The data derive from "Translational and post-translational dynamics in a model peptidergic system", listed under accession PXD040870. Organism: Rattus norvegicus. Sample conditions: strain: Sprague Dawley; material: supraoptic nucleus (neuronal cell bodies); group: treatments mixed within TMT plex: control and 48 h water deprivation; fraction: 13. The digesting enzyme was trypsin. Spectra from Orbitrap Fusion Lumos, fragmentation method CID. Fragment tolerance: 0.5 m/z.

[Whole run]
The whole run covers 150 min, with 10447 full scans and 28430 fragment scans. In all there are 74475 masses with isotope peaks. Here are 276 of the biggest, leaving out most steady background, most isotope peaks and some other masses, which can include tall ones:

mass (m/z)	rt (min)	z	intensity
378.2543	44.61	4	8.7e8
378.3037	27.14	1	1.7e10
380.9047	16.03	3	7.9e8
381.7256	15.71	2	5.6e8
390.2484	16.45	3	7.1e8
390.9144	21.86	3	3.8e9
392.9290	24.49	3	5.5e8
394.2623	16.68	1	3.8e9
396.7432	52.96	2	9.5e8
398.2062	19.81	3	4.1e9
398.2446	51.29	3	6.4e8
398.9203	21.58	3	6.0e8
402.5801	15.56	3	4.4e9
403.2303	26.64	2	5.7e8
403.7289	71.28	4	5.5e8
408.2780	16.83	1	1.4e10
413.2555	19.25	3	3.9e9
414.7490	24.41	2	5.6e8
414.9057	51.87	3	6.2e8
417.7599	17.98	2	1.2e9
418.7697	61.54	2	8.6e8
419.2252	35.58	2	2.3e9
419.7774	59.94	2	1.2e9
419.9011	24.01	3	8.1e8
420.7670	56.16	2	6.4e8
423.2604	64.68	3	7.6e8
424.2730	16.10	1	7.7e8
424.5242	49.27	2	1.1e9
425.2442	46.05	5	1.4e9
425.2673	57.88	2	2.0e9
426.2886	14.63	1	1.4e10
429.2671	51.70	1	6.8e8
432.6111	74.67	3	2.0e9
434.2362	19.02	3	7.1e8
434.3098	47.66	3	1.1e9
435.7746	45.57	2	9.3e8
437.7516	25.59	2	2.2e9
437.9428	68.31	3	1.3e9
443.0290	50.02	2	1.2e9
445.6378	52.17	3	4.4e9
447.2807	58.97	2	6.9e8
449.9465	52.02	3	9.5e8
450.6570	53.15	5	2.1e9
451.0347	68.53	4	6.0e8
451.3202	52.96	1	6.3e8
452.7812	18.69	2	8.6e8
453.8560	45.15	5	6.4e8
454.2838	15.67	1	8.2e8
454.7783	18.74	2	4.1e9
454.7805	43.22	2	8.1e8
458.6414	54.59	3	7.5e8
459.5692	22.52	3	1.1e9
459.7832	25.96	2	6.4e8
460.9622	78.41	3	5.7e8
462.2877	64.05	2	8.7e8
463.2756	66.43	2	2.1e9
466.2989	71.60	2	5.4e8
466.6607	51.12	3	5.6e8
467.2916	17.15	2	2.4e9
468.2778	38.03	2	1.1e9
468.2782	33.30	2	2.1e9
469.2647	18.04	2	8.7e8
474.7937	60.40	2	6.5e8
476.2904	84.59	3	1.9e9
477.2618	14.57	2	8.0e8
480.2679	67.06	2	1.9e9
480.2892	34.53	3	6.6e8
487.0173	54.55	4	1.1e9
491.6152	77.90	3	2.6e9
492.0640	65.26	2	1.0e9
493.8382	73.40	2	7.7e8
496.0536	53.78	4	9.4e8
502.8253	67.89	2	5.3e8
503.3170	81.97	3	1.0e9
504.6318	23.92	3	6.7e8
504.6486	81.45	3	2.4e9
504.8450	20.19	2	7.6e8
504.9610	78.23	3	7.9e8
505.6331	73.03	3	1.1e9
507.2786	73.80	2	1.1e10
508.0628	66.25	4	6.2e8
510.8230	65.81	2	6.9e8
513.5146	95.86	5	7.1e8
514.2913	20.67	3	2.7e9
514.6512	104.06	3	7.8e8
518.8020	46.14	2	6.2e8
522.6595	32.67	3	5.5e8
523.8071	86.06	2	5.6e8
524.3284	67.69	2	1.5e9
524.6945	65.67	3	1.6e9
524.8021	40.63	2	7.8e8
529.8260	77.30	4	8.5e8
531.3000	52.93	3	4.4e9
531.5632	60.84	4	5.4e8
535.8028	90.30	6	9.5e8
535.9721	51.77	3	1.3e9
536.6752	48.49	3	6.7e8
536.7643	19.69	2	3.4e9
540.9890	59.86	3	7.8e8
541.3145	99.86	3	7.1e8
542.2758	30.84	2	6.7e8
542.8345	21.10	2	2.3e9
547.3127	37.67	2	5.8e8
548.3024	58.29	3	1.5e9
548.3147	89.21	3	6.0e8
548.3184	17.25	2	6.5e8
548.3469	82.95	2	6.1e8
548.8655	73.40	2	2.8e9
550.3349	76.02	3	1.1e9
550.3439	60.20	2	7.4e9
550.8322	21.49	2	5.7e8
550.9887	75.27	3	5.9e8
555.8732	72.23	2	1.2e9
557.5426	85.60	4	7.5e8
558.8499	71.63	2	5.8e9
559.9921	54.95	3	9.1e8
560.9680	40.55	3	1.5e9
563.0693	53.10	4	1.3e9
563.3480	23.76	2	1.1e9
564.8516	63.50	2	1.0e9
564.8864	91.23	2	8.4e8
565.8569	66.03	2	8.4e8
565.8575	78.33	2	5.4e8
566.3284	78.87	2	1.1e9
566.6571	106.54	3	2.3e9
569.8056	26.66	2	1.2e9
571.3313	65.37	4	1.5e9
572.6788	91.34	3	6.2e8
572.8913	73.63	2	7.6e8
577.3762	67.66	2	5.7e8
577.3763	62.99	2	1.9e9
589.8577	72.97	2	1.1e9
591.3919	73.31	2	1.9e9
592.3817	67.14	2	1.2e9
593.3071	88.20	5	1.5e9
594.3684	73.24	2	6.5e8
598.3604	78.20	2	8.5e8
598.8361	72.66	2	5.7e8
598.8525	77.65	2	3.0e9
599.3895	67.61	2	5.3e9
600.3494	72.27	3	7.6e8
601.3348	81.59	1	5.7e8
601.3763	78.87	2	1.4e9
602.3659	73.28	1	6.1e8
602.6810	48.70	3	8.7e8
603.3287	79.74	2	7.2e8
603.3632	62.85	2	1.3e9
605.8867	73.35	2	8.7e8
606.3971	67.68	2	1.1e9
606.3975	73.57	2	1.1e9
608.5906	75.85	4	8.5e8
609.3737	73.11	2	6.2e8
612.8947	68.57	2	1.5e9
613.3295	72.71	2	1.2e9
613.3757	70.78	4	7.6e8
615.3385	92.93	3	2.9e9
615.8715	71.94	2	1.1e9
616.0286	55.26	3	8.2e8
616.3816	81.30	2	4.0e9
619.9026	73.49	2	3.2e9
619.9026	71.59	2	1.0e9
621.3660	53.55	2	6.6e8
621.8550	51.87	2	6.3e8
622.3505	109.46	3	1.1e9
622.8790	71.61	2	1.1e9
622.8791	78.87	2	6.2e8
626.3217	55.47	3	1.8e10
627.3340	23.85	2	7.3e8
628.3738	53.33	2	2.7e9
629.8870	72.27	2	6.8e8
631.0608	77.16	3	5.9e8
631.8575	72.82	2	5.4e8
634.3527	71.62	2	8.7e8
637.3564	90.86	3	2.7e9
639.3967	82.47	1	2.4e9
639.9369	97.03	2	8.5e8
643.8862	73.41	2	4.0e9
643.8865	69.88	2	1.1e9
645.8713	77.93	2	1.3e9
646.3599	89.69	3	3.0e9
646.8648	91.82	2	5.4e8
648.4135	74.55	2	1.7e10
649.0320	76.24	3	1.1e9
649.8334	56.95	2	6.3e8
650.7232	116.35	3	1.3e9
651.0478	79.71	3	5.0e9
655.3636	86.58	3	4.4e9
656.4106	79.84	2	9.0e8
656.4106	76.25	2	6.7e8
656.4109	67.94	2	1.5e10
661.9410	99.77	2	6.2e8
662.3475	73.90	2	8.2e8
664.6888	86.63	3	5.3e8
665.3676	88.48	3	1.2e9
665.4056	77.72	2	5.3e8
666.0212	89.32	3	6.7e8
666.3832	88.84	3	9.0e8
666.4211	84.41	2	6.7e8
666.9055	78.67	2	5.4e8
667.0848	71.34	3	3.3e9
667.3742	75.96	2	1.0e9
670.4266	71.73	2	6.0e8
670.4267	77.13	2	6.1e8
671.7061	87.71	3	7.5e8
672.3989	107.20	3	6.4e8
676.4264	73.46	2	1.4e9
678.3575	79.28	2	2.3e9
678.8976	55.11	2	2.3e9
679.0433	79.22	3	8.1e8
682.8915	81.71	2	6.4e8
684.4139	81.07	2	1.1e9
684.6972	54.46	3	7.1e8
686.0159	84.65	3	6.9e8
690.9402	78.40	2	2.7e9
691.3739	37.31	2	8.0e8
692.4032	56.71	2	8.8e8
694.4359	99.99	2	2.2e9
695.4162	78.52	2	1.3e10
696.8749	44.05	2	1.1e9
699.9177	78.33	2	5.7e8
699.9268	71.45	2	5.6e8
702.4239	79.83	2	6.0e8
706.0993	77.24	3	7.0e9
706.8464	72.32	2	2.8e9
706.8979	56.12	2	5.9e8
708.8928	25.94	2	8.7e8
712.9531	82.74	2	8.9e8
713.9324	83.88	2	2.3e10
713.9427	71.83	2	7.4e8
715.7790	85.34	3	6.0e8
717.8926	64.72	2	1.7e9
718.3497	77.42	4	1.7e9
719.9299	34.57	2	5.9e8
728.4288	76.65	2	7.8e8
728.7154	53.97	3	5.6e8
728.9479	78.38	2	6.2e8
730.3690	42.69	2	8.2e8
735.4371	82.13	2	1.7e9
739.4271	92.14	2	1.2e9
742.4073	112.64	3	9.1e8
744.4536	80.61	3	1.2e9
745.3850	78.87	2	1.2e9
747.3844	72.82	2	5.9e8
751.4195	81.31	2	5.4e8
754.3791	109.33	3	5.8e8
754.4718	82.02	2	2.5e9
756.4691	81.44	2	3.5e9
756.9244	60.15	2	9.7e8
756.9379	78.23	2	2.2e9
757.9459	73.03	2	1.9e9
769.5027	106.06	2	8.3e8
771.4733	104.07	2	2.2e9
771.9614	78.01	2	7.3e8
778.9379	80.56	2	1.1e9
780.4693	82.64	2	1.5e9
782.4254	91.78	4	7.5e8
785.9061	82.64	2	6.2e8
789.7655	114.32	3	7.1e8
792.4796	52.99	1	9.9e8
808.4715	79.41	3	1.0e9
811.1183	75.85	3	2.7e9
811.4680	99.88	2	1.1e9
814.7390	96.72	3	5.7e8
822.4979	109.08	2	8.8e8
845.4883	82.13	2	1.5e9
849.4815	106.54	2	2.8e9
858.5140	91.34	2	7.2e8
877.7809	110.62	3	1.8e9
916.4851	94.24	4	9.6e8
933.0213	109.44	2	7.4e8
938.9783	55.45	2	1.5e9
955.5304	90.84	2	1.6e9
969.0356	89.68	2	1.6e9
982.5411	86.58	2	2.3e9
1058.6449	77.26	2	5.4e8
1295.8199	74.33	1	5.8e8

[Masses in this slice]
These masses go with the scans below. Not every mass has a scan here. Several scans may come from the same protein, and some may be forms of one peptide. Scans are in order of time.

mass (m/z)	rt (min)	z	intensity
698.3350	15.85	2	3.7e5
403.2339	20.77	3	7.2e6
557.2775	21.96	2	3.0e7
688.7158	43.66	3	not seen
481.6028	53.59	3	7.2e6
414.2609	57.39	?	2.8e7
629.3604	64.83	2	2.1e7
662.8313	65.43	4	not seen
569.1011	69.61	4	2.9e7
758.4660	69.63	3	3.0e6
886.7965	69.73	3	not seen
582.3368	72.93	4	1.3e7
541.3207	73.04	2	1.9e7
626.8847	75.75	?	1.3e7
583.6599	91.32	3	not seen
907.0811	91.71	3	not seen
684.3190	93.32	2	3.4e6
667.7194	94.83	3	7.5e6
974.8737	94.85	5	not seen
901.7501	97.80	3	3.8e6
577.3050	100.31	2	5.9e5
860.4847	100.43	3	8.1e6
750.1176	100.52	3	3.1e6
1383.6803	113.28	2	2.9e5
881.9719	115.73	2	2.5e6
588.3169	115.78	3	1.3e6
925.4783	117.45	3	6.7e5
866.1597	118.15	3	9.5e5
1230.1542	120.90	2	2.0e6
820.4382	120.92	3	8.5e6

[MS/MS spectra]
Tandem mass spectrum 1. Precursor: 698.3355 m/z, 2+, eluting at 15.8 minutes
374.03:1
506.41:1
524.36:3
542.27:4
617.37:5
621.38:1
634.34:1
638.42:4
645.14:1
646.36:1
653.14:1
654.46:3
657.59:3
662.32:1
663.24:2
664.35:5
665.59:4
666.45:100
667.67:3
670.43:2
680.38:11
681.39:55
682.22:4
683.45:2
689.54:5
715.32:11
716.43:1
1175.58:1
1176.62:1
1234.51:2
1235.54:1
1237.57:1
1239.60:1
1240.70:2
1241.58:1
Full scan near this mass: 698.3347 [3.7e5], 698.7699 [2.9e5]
Ions assigned: 663.24 [b3-18] | 664.35 [b3-17] | 681.39 [b3] | 682.22 [b3+i] | 689.54 [precursor-18^2] | 715.32 [y8] | 716.43 [y8+i]
Top candidate: [TMTpro]-NM[Oxidation]DQGGGGSPR
Certainty: about even, 60%
Close rivals: anything else (about even, 40%)

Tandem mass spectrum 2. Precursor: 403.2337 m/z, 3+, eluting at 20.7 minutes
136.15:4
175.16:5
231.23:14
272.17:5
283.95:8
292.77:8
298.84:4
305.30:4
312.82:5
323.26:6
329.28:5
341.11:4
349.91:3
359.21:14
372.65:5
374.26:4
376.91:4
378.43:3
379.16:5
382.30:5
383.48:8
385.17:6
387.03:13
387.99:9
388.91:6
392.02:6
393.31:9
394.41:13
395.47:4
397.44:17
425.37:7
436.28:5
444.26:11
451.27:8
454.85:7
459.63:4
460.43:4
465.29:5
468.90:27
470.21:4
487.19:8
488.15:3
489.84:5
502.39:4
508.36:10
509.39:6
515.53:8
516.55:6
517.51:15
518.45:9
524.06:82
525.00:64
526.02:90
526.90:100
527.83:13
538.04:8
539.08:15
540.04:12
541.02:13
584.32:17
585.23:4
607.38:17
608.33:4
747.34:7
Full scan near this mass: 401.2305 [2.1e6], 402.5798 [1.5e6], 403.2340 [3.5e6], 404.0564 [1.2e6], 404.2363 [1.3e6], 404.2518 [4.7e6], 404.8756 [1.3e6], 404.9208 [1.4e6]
Ions assigned: 136.15 [immonium Y] | 175.16 [y1] | 231.23 [b1^2] | 272.17 [y2] | 292.77 [y5^2] | 359.21 [y3] | 374.26 [y6^2] | 397.44 [precursor-18^3] | 425.37 [b4^2] | 468.90 [b5^2] | 487.19 [y4] | 488.15 [y4+i] | 508.36 [b6-18^2] | 517.51 [b6^2] | 584.32 [y5] | 585.23 [y5+i] | 607.38 [b2-17] | 608.33 [b2-17+i] | 747.34 [y6]
Top candidate: [TMTpro]-RYPQSPR
Certainty: almost certain, 99%

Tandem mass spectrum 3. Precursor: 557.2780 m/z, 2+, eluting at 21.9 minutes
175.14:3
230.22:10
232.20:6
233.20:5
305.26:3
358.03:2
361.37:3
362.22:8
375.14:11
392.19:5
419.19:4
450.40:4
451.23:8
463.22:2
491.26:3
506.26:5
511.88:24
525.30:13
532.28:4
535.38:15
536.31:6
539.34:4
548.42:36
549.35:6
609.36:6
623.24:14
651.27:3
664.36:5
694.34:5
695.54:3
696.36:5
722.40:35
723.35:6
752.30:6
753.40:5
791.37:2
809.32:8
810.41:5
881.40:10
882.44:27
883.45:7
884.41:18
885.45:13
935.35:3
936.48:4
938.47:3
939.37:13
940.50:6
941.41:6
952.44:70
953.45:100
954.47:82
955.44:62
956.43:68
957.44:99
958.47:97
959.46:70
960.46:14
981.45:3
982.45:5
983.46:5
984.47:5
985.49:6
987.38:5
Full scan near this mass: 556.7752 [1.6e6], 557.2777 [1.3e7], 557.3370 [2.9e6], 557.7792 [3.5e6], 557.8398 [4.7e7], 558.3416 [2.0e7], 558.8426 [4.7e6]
Ions assigned: 175.14 [y1] | 232.20 [y2] | 362.22 [b1] | 375.14 [y3-17] | 392.19 [y3] | 463.22 [b2] | 491.26 [y4] | 548.42 [precursor-18^2] | 623.24 [b3] | 651.27 [y5] | 694.34 [a4] | 722.40 [b4] | 723.35 [b4+i] | 752.30 [y6] | 882.44 [b5] | 883.45 [b5+i] | 939.37 [b6] | 940.50 [b6+i]
Top candidate: [TMTpro]-GTC[Carbamidomethyl]VC[Carbamidomethyl]GR
Certainty: highly likely, 90%

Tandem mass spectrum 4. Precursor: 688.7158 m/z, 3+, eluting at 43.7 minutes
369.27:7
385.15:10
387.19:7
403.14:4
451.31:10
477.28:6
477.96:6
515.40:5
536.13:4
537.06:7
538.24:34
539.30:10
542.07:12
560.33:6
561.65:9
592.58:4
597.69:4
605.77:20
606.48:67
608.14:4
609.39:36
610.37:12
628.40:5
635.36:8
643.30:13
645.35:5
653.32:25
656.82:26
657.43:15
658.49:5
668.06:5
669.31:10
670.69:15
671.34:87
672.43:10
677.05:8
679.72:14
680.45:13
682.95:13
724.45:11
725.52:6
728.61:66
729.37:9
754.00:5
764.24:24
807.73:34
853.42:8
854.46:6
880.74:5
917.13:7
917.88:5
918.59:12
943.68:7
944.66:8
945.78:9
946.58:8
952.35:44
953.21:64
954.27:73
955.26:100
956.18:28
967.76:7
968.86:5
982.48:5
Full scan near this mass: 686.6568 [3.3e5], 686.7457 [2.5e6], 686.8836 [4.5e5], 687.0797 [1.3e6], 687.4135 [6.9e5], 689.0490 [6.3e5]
Ions assigned: 451.31 [y1] | 477.28 [b3^2] | 538.24 [y2] | 539.30 [y2+i] | 542.07 [b4^2] | 606.48 [b5^2] | 609.39 [y3] | 610.37 [y3+i] | 671.34 [b6^2] | 682.95 [precursor-18^3] | 724.45 [y4] | 725.52 [y4+i] | 728.61 [b7^2] | 764.24 [b8^2] | 807.73 [b9^2] | 853.42 [y5] | 982.48 [y6]
Top candidate: [TMTpro]-K[TMTpro]SEEEEDASK[TMTpro]
Certainty: almost certain, 99%

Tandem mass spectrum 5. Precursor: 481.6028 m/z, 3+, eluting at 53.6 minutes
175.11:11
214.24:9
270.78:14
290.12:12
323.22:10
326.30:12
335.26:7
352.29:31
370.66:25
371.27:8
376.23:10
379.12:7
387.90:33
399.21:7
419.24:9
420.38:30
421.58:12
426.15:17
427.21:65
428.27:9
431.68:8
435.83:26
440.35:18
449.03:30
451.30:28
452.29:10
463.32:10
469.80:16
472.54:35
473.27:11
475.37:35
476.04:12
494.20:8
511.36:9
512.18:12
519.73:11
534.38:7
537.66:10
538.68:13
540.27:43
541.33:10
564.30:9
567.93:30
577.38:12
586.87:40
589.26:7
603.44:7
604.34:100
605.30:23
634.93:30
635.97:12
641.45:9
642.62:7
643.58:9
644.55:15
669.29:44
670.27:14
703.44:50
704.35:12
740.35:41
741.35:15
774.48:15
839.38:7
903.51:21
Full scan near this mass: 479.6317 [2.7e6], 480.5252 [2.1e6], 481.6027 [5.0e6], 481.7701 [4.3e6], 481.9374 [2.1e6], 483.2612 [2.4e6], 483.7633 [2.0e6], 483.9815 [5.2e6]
Ions assigned: 175.11 [y1] | 214.24 [y3^2] | 270.78 [y4^2] | 290.12 [y2] | 335.26 [y5^2] | 370.66 [y6^2] | 376.23 [b1] | 387.90 [b5^2] | 420.38 [y7^2] | 427.21 [y3] | 428.27 [y3+i] | 475.37 [b2] | 534.38 [y9^2] | 540.27 [y4] | 541.33 [y4+i] | 577.38 [b8^2] | 604.34 [b3] | 605.30 [b3+i] | 634.93 [b9^2] | 669.29 [y5] | 670.27 [y5+i] | 703.44 [b4] | 704.35 [b4+i] | 740.35 [y6] | 741.35 [y6+i] | 774.48 [b5] | 839.38 [y7] | 903.51 [b6]
Top candidate: [TMTpro]-AVEVAELHDR
Certainty: almost certain, 99%

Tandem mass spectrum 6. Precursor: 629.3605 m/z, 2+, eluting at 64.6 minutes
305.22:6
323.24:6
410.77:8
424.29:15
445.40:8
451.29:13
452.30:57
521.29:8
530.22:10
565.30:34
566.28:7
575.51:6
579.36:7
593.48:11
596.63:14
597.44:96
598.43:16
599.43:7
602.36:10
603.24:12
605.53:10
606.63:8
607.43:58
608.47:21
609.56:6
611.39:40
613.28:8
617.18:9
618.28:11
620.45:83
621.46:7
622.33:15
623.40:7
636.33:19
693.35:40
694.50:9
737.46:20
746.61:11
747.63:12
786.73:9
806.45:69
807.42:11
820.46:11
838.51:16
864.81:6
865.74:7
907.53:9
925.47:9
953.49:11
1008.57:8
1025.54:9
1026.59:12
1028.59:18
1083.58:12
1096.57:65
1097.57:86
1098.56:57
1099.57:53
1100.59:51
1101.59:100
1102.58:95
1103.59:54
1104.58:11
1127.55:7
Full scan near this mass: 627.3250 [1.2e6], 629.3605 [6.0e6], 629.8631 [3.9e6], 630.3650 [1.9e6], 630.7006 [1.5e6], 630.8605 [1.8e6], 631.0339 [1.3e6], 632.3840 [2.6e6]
Ions assigned: 424.29 [a1] | 452.30 [b1] | 521.29 [y5] | 565.30 [b2] | 566.28 [b2+i] | 620.45 [precursor-18^2] | 622.33 [y6] | 623.40 [y6+i] | 636.33 [b3] | 693.35 [y7] | 694.50 [y7+i] | 737.46 [b4] | 806.45 [y8] | 807.42 [y8+i] | 820.46 [b5-18] | 838.51 [b5] | 907.53 [b6-18] | 925.47 [b6] | 1008.57 [b7-18] | 1026.59 [b7] | 1083.58 [b8]
Top candidate: [TMTpro]-FLATTSTGR
Certainty: almost certain, 99%

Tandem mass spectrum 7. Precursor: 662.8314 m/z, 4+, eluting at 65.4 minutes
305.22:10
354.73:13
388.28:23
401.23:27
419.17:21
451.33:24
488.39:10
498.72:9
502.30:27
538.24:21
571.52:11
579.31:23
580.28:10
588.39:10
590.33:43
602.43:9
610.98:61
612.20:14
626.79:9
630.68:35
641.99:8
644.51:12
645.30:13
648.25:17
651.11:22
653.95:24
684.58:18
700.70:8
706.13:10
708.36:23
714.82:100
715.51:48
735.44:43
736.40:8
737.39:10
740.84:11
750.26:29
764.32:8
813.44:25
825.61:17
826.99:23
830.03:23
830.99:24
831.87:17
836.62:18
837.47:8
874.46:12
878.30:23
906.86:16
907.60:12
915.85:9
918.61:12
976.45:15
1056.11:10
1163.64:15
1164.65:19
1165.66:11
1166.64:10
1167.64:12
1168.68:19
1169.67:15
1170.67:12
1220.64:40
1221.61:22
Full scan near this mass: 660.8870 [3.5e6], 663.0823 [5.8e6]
Ions assigned: 401.23 [y3] | 538.24 [y4] | 579.31 [b2] | 580.28 [b2+i] | 610.98 [y9^2] | 708.36 [b3] | 714.82 [b6^2] | 813.44 [y6] | 826.99 [y10^2] | 918.61 [b9^2] | 976.45 [y7] | 1056.11 [b11^2] | 1220.64 [y9] | 1221.61 [y9+i]
Top candidate: [TMTpro]-NC[Carbamidomethyl]EQC[Carbamidomethyl]K[TMTpro]PFYFQHPER
Certainty: almost certain, 99%

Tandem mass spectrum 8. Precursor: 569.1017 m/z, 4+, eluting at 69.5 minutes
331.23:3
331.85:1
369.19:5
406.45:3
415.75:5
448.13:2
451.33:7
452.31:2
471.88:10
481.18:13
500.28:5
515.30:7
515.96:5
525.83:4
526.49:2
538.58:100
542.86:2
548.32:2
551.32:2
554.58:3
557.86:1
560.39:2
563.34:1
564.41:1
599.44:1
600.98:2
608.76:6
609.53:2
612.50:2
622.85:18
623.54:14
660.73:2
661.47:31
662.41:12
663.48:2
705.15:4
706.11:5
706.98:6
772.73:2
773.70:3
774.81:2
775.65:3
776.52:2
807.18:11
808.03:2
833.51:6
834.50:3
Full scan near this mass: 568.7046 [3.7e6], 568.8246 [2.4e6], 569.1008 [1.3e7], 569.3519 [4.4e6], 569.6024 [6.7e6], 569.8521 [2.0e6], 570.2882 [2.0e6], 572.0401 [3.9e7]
Ions assigned: 451.33 [y1] | 452.31 [y1+i] | 481.18 [b8^3] | 515.30 [y7^2] | 538.58 [b10^3] | 612.50 [y9^2] | 622.85 [b6^2] | 661.47 [y3] | 662.41 [y3+i] | 807.18 [b10^2]
Top candidate: [TMTpro]-LK[TMTpro]AEGHPVGDPLK[TMTpro]
Certainty: almost certain, 99%

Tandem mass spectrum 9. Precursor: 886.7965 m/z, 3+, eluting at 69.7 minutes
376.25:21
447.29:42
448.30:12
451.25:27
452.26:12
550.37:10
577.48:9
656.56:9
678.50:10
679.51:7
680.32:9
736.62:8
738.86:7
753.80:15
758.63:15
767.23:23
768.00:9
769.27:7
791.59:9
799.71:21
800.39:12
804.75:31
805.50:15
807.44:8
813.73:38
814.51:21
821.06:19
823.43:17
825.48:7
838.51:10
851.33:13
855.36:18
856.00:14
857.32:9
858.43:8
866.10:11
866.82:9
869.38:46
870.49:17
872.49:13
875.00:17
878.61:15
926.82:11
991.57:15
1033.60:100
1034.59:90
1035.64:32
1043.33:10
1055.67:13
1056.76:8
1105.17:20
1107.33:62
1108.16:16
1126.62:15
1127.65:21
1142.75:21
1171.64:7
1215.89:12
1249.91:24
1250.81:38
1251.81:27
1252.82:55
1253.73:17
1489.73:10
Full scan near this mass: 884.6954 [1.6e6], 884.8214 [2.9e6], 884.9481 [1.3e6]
Ions assigned: 376.25 [b1] | 447.29 [b2] | 448.30 [b2+i] | 451.25 [y1] | 550.37 [y2] | 678.50 [y3] | 767.23 [y10^2] | 769.27 [b5] | 804.75 [b12-18^2 or b12-17^2] | 807.44 [y4] | 813.73 [b12^2] | 926.82 [b14^2] | 1033.60 [y6] | 1126.62 [b8]
Top candidate: [TMTpro]-AAPPQELDC[Carbamidomethyl]TTHPEEQVK[TMTpro]
Certainty: almost certain, 99%

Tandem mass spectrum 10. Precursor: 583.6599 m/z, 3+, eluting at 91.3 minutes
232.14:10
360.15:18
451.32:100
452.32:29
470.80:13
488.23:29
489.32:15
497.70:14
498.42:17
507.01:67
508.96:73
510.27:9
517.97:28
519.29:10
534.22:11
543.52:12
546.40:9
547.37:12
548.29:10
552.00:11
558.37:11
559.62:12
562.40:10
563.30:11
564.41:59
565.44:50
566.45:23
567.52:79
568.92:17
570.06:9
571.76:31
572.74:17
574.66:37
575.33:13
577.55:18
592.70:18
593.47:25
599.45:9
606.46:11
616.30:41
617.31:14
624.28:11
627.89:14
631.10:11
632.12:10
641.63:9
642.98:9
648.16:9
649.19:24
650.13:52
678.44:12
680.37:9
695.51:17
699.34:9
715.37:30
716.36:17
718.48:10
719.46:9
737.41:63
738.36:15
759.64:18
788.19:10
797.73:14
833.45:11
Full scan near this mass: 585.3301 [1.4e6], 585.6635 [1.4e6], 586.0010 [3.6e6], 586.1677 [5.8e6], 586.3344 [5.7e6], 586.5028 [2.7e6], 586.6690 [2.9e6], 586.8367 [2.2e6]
Ions assigned: 232.14 [y2] | 360.15 [y3] | 488.23 [y4] | 507.01 [y9^2] | 508.96 [b7-18^2] | 517.97 [b7^2] | 519.29 [b2-18] | 563.30 [y10^2] | 567.52 [b8^2] | 616.30 [y5] | 617.31 [y5+i] | 624.28 [b3] | 695.51 [b10^2] | 715.37 [y6] | 716.36 [y6+i] | 737.41 [b4] | 738.36 [b4+i] | 759.64 [b11^2] | 788.19 [b12^2]
Top candidate: [TMTpro]-MTSLPSLVQQQGR
Certainty: almost certain, 99%

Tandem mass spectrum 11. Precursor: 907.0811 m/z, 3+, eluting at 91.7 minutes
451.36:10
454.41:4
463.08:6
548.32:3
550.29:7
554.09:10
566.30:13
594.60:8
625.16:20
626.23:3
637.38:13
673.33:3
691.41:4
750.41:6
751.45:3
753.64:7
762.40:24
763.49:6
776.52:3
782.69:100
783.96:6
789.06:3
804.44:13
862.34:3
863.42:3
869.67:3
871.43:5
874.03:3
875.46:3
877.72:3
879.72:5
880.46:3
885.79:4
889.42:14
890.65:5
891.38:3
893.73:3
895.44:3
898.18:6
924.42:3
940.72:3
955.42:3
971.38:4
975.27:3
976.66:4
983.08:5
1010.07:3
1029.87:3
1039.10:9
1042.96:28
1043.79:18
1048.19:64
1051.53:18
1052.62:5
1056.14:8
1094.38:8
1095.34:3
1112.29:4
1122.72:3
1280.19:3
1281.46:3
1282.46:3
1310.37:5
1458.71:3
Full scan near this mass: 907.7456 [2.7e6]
Ions assigned: 451.36 [y1] | 548.32 [y2-18] | 554.09 [b4] | 566.30 [y2] | 625.16 [b5] | 626.23 [b5+i] | 637.38 [y3] | 691.41 [b13^2] | 750.41 [y4] | 751.45 [y4+i] | 804.44 [y12^2] | 1039.10 [y17-18^2] | 1048.19 [y17^2] | 1094.38 [b10-18] | 1095.34 [b10-18+i]
Top candidate: [Acetyl]-M[Oxidation]M[Oxidation]C[Carbamidomethyl]GAPSATMPATTETQEIADK[TMTpro]
Certainty: almost certain, 99%

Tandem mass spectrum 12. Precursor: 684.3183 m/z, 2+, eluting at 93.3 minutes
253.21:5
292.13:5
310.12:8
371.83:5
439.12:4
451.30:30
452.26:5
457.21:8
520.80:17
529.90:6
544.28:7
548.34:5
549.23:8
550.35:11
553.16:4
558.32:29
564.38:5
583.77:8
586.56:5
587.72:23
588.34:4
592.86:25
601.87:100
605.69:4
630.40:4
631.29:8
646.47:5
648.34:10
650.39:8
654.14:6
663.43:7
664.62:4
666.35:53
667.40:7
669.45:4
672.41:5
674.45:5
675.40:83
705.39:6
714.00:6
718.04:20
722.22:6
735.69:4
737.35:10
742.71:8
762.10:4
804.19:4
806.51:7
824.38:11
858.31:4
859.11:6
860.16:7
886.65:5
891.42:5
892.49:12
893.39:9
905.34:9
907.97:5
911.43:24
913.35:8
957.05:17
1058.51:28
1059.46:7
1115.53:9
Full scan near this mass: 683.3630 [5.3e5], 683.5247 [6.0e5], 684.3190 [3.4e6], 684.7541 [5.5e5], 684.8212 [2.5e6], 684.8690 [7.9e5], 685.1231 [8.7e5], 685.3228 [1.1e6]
Ions assigned: 253.21 [y2] | 292.13 [y3-18] | 310.12 [y3] | 439.12 [y4-18] | 457.21 [y4] | 544.28 [y5] | 549.23 [b2] | 631.29 [y6] | 650.39 [b3] | 675.40 [precursor-18^2] | 737.35 [b4] | 824.38 [b5] | 911.43 [b6] | 1058.51 [b7] | 1059.46 [b7+i] | 1115.53 [b8]
Top candidate: [TMTpro]-DETSSSFGSF
Certainty: almost certain, 99%

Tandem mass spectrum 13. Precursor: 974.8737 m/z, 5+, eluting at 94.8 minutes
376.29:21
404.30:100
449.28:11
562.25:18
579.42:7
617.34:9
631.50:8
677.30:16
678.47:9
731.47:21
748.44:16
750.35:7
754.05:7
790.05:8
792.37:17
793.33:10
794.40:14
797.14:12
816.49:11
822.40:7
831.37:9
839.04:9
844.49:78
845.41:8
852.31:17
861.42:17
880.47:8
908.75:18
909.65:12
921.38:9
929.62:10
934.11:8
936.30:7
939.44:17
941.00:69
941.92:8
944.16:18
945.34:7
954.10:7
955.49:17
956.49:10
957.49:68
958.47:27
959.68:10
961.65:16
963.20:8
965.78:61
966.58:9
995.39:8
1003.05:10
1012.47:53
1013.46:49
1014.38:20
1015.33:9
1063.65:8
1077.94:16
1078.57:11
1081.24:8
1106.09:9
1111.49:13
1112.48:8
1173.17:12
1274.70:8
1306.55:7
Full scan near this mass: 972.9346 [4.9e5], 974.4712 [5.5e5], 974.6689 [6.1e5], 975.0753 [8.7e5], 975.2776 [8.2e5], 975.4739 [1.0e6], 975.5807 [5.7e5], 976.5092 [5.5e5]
Ions assigned: 562.25 [a2] | 677.30 [b3] | 678.47 [b3+i] | 748.44 [b10^2] | 750.35 [a4] | 794.40 [y4] | 797.14 [b11^2] | 861.42 [b12^2] | 961.65 [b14^2]
Top candidate: [TMTpro]-ERSTSERTFPPEEAETQAELEEQAPEGAEAQN[Deamidated]VEDEVK[TMTpro] selected as M+1
Certainty: less likely, 15%
Close rivals: [TMTpro]-ERSTSERTFPPEEAETQ[Deamidated]AELEEQAPEGAEAQNVEDEVK[TMTpro] selected as M+1 (less likely, 10%); [TMTpro]-ERSTSERTFPPEEAETQAELEEQ[Deamidated]APEGAEAQNVEDEVK[TMTpro] selected as M+1 (less likely, 10%); anything else (more likely than not, 65%)

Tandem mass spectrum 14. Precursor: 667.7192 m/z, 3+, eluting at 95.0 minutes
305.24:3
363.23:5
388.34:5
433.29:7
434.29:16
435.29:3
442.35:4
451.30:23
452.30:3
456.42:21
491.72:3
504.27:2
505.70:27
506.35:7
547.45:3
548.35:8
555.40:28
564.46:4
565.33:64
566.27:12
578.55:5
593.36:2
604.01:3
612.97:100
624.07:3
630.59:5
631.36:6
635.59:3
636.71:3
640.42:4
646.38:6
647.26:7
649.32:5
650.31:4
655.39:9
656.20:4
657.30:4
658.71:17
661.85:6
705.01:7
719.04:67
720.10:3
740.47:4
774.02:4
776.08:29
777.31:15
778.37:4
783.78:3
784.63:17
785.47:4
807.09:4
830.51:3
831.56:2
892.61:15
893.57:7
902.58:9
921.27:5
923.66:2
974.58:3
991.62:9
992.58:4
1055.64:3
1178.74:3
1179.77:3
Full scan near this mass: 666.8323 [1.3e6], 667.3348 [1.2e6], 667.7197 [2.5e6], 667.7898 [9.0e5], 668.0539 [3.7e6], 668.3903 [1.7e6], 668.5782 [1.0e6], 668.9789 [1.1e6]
Ions assigned: 363.23 [b4^2] | 433.29 [y1-18] | 434.29 [b1] | 435.29 [b1+i] | 451.30 [y1] | 452.30 [y1+i] | 456.42 [b5^2] | 505.70 [b6^2] | 548.35 [y2-17] | 555.40 [b7^2] | 565.33 [y2] | 566.27 [y2+i] | 612.97 [b8^2] | 640.42 [a3] | 646.38 [y3-18] | 719.04 [b10^2] | 776.08 [b11^2] | 784.63 [y11^2] | 892.61 [y5] | 893.57 [y5+i] | 974.58 [y6-17] | 991.62 [y6]
Top candidate: [TMTpro]-EPHGWVVDLVNK[TMTpro]
Certainty: almost certain, 99%

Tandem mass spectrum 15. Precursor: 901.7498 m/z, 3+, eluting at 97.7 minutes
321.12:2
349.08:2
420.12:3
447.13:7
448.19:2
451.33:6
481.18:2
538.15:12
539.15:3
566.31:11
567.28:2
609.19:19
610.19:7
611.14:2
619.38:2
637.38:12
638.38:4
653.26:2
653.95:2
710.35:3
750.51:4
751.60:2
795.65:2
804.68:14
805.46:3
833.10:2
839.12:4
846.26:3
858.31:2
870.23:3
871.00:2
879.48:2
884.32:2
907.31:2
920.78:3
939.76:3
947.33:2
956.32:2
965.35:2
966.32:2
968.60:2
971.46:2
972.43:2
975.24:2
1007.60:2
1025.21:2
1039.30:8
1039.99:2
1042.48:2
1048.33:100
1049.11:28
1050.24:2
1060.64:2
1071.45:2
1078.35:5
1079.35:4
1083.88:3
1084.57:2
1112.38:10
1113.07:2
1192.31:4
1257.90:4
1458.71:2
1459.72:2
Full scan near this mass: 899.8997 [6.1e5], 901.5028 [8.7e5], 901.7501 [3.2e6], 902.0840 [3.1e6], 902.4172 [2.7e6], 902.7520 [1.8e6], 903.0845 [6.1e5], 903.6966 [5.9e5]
Against scan 11, this peptide measures about 15.99 Da lighter. The peaks in common include scan 11's y1, y2, y3, y4, y12^2 and y17^2. Shifted by that mass: scan 11's b4 to 538.15, b5 to 609.19.
Ions assigned: 321.12 [b2] | 451.33 [y1] | 481.18 [b3] | 538.15 [b4] | 539.15 [b4+i] | 566.31 [y2] | 567.28 [y2+i] | 609.19 [b5] | 610.19 [b5+i] | 637.38 [y3] | 638.38 [y3+i] | 750.51 [y4] | 751.60 [y4+i] | 804.68 [y12^2] | 846.26 [b8-18] | 870.23 [y13^2] | 879.48 [y5] | 1048.33 [y17^2] | 1078.35 [b10-18] | 1079.35 [b10-18+i] | 1112.38 [y19^2] | 1192.31 [y20^2]
Top candidate: [Acetyl]-MM[Oxidation]C[Carbamidomethyl]GAPSATMPATTETQEIADK[TMTpro]
Certainty: about even, 60%
Close rivals: [Acetyl]-M[Oxidation]MC[Carbamidomethyl]GAPSATMPATTETQEIADK[TMTpro] (about even, 40%)
The peaks do not settle the modification site.

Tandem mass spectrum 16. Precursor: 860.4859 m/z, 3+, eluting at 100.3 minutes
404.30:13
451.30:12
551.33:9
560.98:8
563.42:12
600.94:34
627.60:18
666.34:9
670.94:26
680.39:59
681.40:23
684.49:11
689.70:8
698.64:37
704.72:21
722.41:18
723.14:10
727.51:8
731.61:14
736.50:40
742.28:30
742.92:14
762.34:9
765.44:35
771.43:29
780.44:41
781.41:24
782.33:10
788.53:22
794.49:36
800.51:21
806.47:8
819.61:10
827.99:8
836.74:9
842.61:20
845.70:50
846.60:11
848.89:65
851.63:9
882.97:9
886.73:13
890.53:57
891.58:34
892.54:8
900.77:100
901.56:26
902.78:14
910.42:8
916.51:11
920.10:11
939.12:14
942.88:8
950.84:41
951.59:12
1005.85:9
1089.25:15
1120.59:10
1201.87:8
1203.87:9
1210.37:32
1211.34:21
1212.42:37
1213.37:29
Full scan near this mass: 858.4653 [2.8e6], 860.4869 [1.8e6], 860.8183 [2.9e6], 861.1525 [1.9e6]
Ions assigned: 404.30 [b1] | 451.30 [y4-18] | 551.33 [b2] | 600.94 [b10^3] | 627.60 [b8^2] | 680.39 [b3] | 681.40 [b3+i] | 684.49 [b9^2] | 742.28 [b14^3] | 762.34 [y7-18] | 780.44 [y7] | 781.41 [y7+i] | 845.70 [y12^2] | 890.53 [b5] | 891.58 [b5+i] | 900.77 [b10^2] | 950.84 [y14^2] | 1005.85 [b12^2]
Top candidate: [TMTpro]-VFEPLPHENK[TMTpro]PLTLSSY
Certainty: almost certain, 99%

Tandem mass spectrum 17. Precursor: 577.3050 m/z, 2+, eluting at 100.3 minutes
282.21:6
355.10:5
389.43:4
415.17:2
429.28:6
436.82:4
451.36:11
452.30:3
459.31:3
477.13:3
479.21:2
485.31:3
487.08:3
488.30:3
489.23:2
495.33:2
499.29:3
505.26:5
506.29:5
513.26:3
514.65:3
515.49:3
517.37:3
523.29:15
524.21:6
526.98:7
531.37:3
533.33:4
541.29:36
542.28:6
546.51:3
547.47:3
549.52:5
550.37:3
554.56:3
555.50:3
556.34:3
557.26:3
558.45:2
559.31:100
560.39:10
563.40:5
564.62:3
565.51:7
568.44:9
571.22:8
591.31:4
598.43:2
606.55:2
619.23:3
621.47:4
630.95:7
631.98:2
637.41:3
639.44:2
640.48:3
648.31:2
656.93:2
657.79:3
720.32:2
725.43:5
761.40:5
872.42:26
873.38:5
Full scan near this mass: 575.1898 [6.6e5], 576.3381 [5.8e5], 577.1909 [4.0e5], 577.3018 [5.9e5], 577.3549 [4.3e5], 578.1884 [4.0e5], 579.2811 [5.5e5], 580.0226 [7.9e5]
Ions assigned: none made
Top candidate: unidentified

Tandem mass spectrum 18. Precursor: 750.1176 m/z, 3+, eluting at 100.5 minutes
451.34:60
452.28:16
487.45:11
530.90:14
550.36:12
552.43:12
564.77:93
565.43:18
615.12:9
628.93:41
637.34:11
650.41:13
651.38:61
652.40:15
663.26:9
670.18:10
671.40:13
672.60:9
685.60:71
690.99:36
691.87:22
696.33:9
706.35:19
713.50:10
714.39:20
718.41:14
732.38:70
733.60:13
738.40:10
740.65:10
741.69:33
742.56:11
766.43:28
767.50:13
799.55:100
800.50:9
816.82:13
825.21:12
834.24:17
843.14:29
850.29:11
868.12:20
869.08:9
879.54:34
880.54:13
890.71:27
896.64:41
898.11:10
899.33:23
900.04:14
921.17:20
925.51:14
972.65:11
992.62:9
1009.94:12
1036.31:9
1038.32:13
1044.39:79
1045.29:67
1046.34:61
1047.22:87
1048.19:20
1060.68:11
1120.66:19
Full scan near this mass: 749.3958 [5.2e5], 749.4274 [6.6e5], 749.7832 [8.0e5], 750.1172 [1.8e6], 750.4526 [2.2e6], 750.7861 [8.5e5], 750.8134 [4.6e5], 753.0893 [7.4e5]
Ions assigned: 451.34 [y1] | 564.77 [b4^2] | 628.93 [b5^2] | 651.38 [y3] | 652.40 [y3+i] | 685.60 [b6^2] | 741.69 [b7^2] | 766.43 [y4] | 767.50 [y4+i] | 799.55 [b8^2] | 843.14 [b9^2] | 879.54 [y5] | 880.54 [y5+i] | 992.62 [y6] | 1120.66 [y7]
Top candidate: [TMTpro]-FEK[TMTpro]DQIIDSLK[TMTpro]
Certainty: almost certain, 99%

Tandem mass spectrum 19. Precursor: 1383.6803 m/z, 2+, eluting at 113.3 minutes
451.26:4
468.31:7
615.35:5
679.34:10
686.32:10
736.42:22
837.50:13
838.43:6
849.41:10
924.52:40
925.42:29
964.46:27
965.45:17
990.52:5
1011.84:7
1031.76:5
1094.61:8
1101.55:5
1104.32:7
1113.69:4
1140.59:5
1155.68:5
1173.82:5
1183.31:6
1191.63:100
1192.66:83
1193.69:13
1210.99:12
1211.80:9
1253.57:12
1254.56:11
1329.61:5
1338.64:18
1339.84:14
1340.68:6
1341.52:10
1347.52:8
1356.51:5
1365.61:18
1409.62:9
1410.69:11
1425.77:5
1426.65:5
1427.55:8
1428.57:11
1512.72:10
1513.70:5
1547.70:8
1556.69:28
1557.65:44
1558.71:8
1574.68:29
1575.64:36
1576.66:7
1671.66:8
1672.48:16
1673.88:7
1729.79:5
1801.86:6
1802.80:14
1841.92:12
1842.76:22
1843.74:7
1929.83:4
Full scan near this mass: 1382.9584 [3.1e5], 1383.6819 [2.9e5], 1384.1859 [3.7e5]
Ions assigned: 451.26 [y1] | 468.31 [b1] | 615.35 [b2] | 679.34 [y3] | 686.32 [b3] | 736.42 [y4] | 837.50 [y5] | 838.43 [y5+i] | 849.41 [b4] | 924.52 [y6] | 925.42 [y6+i] | 964.46 [b5] | 965.45 [b5+i] | 1094.61 [y8] | 1140.59 [y18-18^2] | 1191.63 [y9] | 1192.66 [y9+i] | 1253.57 [b7] | 1254.56 [b7+i] | 1338.64 [y10] | 1339.84 [y10+i] | 1409.62 [b9-18] | 1425.77 [y11] | 1426.65 [y11+i] | 1427.55 [b9] | 1512.72 [y12] | 1513.70 [y12+i] | 1556.69 [b10-18] | 1557.65 [b10-17] | 1558.71 [b10-17+i] | 1574.68 [b10] | 1575.64 [b10+i] | 1671.66 [b11] | 1801.86 [y14] | 1841.92 [b13]
Top candidate: [TMTpro]-YFAYDC[Carbamidomethyl]ESSFPGISTGPMK[TMTpro] selected as M+1
Certainty: almost certain, 99%

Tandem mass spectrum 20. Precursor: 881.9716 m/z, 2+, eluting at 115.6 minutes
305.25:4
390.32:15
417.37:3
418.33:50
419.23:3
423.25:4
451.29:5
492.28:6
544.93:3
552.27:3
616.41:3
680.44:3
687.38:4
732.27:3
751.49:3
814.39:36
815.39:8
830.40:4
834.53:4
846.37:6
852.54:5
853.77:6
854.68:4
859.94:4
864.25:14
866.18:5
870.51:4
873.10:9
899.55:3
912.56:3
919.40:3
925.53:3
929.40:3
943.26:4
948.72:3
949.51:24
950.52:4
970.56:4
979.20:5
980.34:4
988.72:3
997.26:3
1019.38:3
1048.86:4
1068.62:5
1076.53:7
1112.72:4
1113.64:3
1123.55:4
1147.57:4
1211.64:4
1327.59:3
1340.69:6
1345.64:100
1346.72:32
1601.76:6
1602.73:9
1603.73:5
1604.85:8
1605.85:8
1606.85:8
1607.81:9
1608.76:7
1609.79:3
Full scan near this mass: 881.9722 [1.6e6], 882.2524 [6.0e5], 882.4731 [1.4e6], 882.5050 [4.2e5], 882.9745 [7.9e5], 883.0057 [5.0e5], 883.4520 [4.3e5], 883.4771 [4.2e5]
Ions assigned: 390.32 [a1] | 418.33 [b1] | 419.23 [b1+i] | 423.25 [y3] | 552.27 [y4] | 616.41 [b3] | 687.38 [b4] | 814.39 [y6] | 815.39 [y6+i] | 834.53 [b5] | 873.10 [precursor-18^2] | 929.40 [y7] | 949.51 [b6] | 950.52 [b6+i] | 1076.53 [y8] | 1112.72 [b7] | 1113.64 [b7+i] | 1147.57 [y9] | 1211.64 [b8] | 1327.59 [y11-18] | 1340.69 [b9] | 1345.64 [y11] | 1346.72 [y11+i]
Top candidate: [TMTpro]-LPTAFDYVEFTR
Certainty: almost certain, 99%

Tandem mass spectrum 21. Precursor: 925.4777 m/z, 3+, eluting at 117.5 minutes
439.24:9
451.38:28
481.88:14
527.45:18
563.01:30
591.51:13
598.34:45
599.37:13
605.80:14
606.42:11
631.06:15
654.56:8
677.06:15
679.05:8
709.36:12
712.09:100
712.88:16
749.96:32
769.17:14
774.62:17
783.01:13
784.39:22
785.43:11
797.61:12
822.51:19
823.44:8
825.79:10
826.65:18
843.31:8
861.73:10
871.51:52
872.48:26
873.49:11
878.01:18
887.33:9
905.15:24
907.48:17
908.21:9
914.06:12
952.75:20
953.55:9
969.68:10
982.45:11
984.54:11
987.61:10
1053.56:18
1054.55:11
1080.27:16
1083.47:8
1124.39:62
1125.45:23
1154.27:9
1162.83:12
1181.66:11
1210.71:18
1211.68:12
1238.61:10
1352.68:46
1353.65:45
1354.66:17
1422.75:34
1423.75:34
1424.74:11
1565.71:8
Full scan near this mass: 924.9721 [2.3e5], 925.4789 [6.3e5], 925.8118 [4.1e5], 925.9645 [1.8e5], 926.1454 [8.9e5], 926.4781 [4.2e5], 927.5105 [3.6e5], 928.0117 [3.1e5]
Ions assigned: 451.38 [y1] | 563.01 [b8^2] | 598.34 [y2] | 599.37 [y2+i] | 677.06 [b11^2] | 709.36 [b4] | 712.09 [y9^2] | 769.17 [y10^2] | 783.01 [b13^2] | 784.39 [y3] | 785.43 [y3+i] | 797.61 [y11^2] | 822.51 [b5] | 823.44 [b5+i] | 861.73 [y13^2] | 871.51 [y4] | 872.48 [y4+i] | 952.75 [b16^2] | 982.45 [b6] | 984.54 [y5] | 1053.56 [b7] | 1054.55 [b7+i] | 1080.27 [b18-18^2] | 1162.83 [b19^2] | 1181.66 [b9] | 1210.71 [y7] | 1211.68 [y7+i] | 1238.61 [b10] | 1352.68 [b11] | 1353.65 [b11+i] | 1422.75 [y9] | 1423.75 [y9+i]
Top candidate: [TMTpro]-TATMLC[Carbamidomethyl]AAGGNPDPEISWFK[TMTpro]
Certainty: almost certain, 99%

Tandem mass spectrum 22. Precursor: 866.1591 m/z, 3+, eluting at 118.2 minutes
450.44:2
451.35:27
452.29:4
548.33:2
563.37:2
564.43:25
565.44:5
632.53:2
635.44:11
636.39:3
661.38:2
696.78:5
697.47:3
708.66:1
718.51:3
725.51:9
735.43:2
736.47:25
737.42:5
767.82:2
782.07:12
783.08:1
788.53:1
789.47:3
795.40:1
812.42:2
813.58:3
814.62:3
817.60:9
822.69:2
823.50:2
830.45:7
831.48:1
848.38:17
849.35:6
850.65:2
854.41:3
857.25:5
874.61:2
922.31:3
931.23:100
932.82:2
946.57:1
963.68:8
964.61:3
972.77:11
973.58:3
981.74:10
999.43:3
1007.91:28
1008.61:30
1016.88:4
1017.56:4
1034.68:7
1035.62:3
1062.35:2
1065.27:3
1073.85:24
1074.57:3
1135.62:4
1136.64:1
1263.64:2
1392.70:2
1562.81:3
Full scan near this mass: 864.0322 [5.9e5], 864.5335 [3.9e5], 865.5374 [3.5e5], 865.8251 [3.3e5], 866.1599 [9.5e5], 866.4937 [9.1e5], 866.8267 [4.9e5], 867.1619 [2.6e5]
Ions assigned: 451.35 [y1] | 452.29 [y1+i] | 548.33 [b3] | 564.43 [y2] | 565.44 [y2+i] | 635.44 [y3] | 636.39 [y3+i] | 661.38 [b4] | 696.78 [b10^2] | 718.51 [y4-18] | 725.51 [b11^2] | 736.47 [y4] | 737.42 [y4+i] | 782.07 [b12^2] | 789.47 [b5] | 817.60 [b13^2] | 874.61 [b14^2] | 931.23 [b15^2] | 963.68 [y6] | 964.61 [y6+i] | 972.77 [b16-18^2] | 981.74 [b16^2] | 1007.91 [b17-18^2] | 1034.68 [y7] | 1035.62 [y7+i] | 1073.85 [b18^2] | 1135.62 [b8] | 1136.64 [b8+i] | 1263.64 [b9] | 1392.70 [b10] | 1562.81 [b12]
Top candidate: [TMTpro]-DAGLQAFQQEGIANITALK[TMTpro]
Certainty: almost certain, 99%

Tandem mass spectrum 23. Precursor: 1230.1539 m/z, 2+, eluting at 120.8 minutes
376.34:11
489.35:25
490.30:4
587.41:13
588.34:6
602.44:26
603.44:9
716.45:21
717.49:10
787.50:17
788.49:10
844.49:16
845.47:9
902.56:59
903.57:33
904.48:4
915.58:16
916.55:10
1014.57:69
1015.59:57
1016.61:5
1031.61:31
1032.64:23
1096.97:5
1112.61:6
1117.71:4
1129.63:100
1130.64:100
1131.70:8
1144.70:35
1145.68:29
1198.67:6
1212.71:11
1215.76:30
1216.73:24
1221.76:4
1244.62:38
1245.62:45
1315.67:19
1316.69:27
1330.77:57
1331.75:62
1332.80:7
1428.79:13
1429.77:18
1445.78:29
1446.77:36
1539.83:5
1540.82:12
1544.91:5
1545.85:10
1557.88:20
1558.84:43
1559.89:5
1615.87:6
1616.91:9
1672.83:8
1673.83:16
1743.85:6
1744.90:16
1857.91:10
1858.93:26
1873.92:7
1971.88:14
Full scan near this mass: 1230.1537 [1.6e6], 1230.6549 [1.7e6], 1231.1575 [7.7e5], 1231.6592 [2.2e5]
Ions assigned: 376.34 [b1] | 489.35 [b2] | 490.30 [b2+i] | 587.41 [y5] | 588.34 [y5+i] | 602.44 [b3] | 603.44 [b3+i] | 716.45 [y6 or b4] | 787.50 [y7 or b5] | 844.49 [y8] | 845.47 [y8+i] | 902.56 [b6] | 903.57 [b6+i] | 915.58 [y9] | 916.55 [y9+i] | 1014.57 [y10] | 1031.61 [b7] | 1032.64 [b7+i] | 1112.61 [y11-17] | 1129.63 [y11] | 1144.70 [b8] | 1145.68 [b8+i] | 1198.67 [b9-17] | 1215.76 [b9] | 1216.73 [b9+i] | 1244.62 [y12] | 1315.67 [y13] | 1330.77 [b10] | 1428.79 [y14] | 1445.78 [b11] | 1539.83 [y15-18] | 1540.82 [y15-17] | 1544.91 [b12] | 1557.88 [y15] | 1615.87 [b13] | 1857.91 [y18]
Top candidate: [TMTpro]-ALINADELAN[Deamidated]DVAGAEALLDR
Certainty: almost certain, 99%

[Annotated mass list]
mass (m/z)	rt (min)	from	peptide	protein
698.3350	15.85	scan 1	[TMTpro]-NM[Oxidation]DQGGGGSPR (uncertain)	Usp24, if the peptide is right
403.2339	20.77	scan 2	[TMTpro]-RYPQSPR	Asph
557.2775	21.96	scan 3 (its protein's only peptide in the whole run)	[TMTpro]-GTC[Carbamidomethyl]VC[Carbamidomethyl]GR	Itgb8 (rests on one peptide)
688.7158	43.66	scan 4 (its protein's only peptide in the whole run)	[TMTpro]-K[TMTpro]SEEEEDASK[TMTpro]	Rtca (rests on one peptide)
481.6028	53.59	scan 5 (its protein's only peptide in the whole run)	[TMTpro]-AVEVAELHDR	Ift140 (rests on one peptide)
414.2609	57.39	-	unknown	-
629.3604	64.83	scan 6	[TMTpro]-FLATTSTGR	Cbarp
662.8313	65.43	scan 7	[TMTpro]-NC[Carbamidomethyl]EQC[Carbamidomethyl]K[TMTpro]PFYFQHPER	Lamb1
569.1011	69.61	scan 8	[TMTpro]-LK[TMTpro]AEGHPVGDPLK[TMTpro]	Lrpprc
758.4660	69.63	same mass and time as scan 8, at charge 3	[TMTpro]-LK[TMTpro]AEGHPVGDPLK[TMTpro]	Lrpprc
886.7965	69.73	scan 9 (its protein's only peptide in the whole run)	[TMTpro]-AAPPQELDC[Carbamidomethyl]TTHPEEQVK[TMTpro]	Regulator of steroidogenic factor-1 (Q9JIK3) (rests on one peptide)
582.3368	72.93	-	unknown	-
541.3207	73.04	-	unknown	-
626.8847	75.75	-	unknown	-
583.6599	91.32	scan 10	[TMTpro]-MTSLPSLVQQQGR	Ncdn
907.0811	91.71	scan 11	[Acetyl]-M[Oxidation]M[Oxidation]C[Carbamidomethyl]GAPSATMPATTETQEIADK[TMTpro]	Cstb
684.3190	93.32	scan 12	[TMTpro]-DETSSSFGSF	Lrpprc
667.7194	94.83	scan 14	[TMTpro]-EPHGWVVDLVNK[TMTpro]	Usp24
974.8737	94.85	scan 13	[TMTpro]-ERSTSERTFPPEEAETQAELEEQAPEGAEAQN[Deamidated]VEDEVK[TMTpro] selected as M+1 (only a guess)	Asph, if the peptide is right
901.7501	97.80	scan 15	[Acetyl]-MM[Oxidation]C[Carbamidomethyl]GAPSATMPATTETQEIADK[TMTpro] (site uncertain)	Cstb
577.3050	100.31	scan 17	unknown	-
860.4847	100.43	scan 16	[TMTpro]-VFEPLPHENK[TMTpro]PLTLSSY	Cstb
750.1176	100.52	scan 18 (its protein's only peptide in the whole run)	[TMTpro]-FEK[TMTpro]DQIIDSLK[TMTpro]	Scyl2 (rests on one peptide)
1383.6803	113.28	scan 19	[TMTpro]-YFAYDC[Carbamidomethyl]ESSFPGISTGPMK[TMTpro] selected as M+1	Lamb1
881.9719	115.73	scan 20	[TMTpro]-LPTAFDYVEFTR	Sptan1
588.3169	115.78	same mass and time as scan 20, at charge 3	[TMTpro]-LPTAFDYVEFTR	Sptan1
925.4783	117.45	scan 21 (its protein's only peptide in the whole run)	[TMTpro]-TATMLC[Carbamidomethyl]AAGGNPDPEISWFK[TMTpro]	Ptprf (rests on one peptide)
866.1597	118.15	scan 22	[TMTpro]-DAGLQAFQQEGIANITALK[TMTpro]	Sptan1
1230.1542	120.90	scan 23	[TMTpro]-ALINADELAN[Deamidated]DVAGAEALLDR	Sptan1
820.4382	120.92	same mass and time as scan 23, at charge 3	[TMTpro]-ALINADELAN[Deamidated]DVAGAEALLDR	Sptan1

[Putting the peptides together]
- Scans 7 and 19: 2 peptides of Laminin subunit beta-1 (Lamb1, A0A8I5ZQ25). These scans cover residues 213-231 and 421-435 of its 1834 residues.
- Scans 8 and 12: 2 peptides of Leucine-rich PPR motif-containing protein, mitochondrial (Lrpprc, Q5SGE0). These scans cover residues 365-374 and 670-682 of its 1392 residues.
- Scans 11, 15 and 16: 2 peptides of Cystatin-B (Cstb, P01041). These scans cover residues 1-22 and 69-85 of its 98 residues.
- Scans 20, 22 and 23: 3 peptides of Spectrin alpha chain, non-erythrocytic 1 (Sptan1, P16086). These scans cover residues 382-402, 2022-2040 and 2456-2467 of its 2472 residues.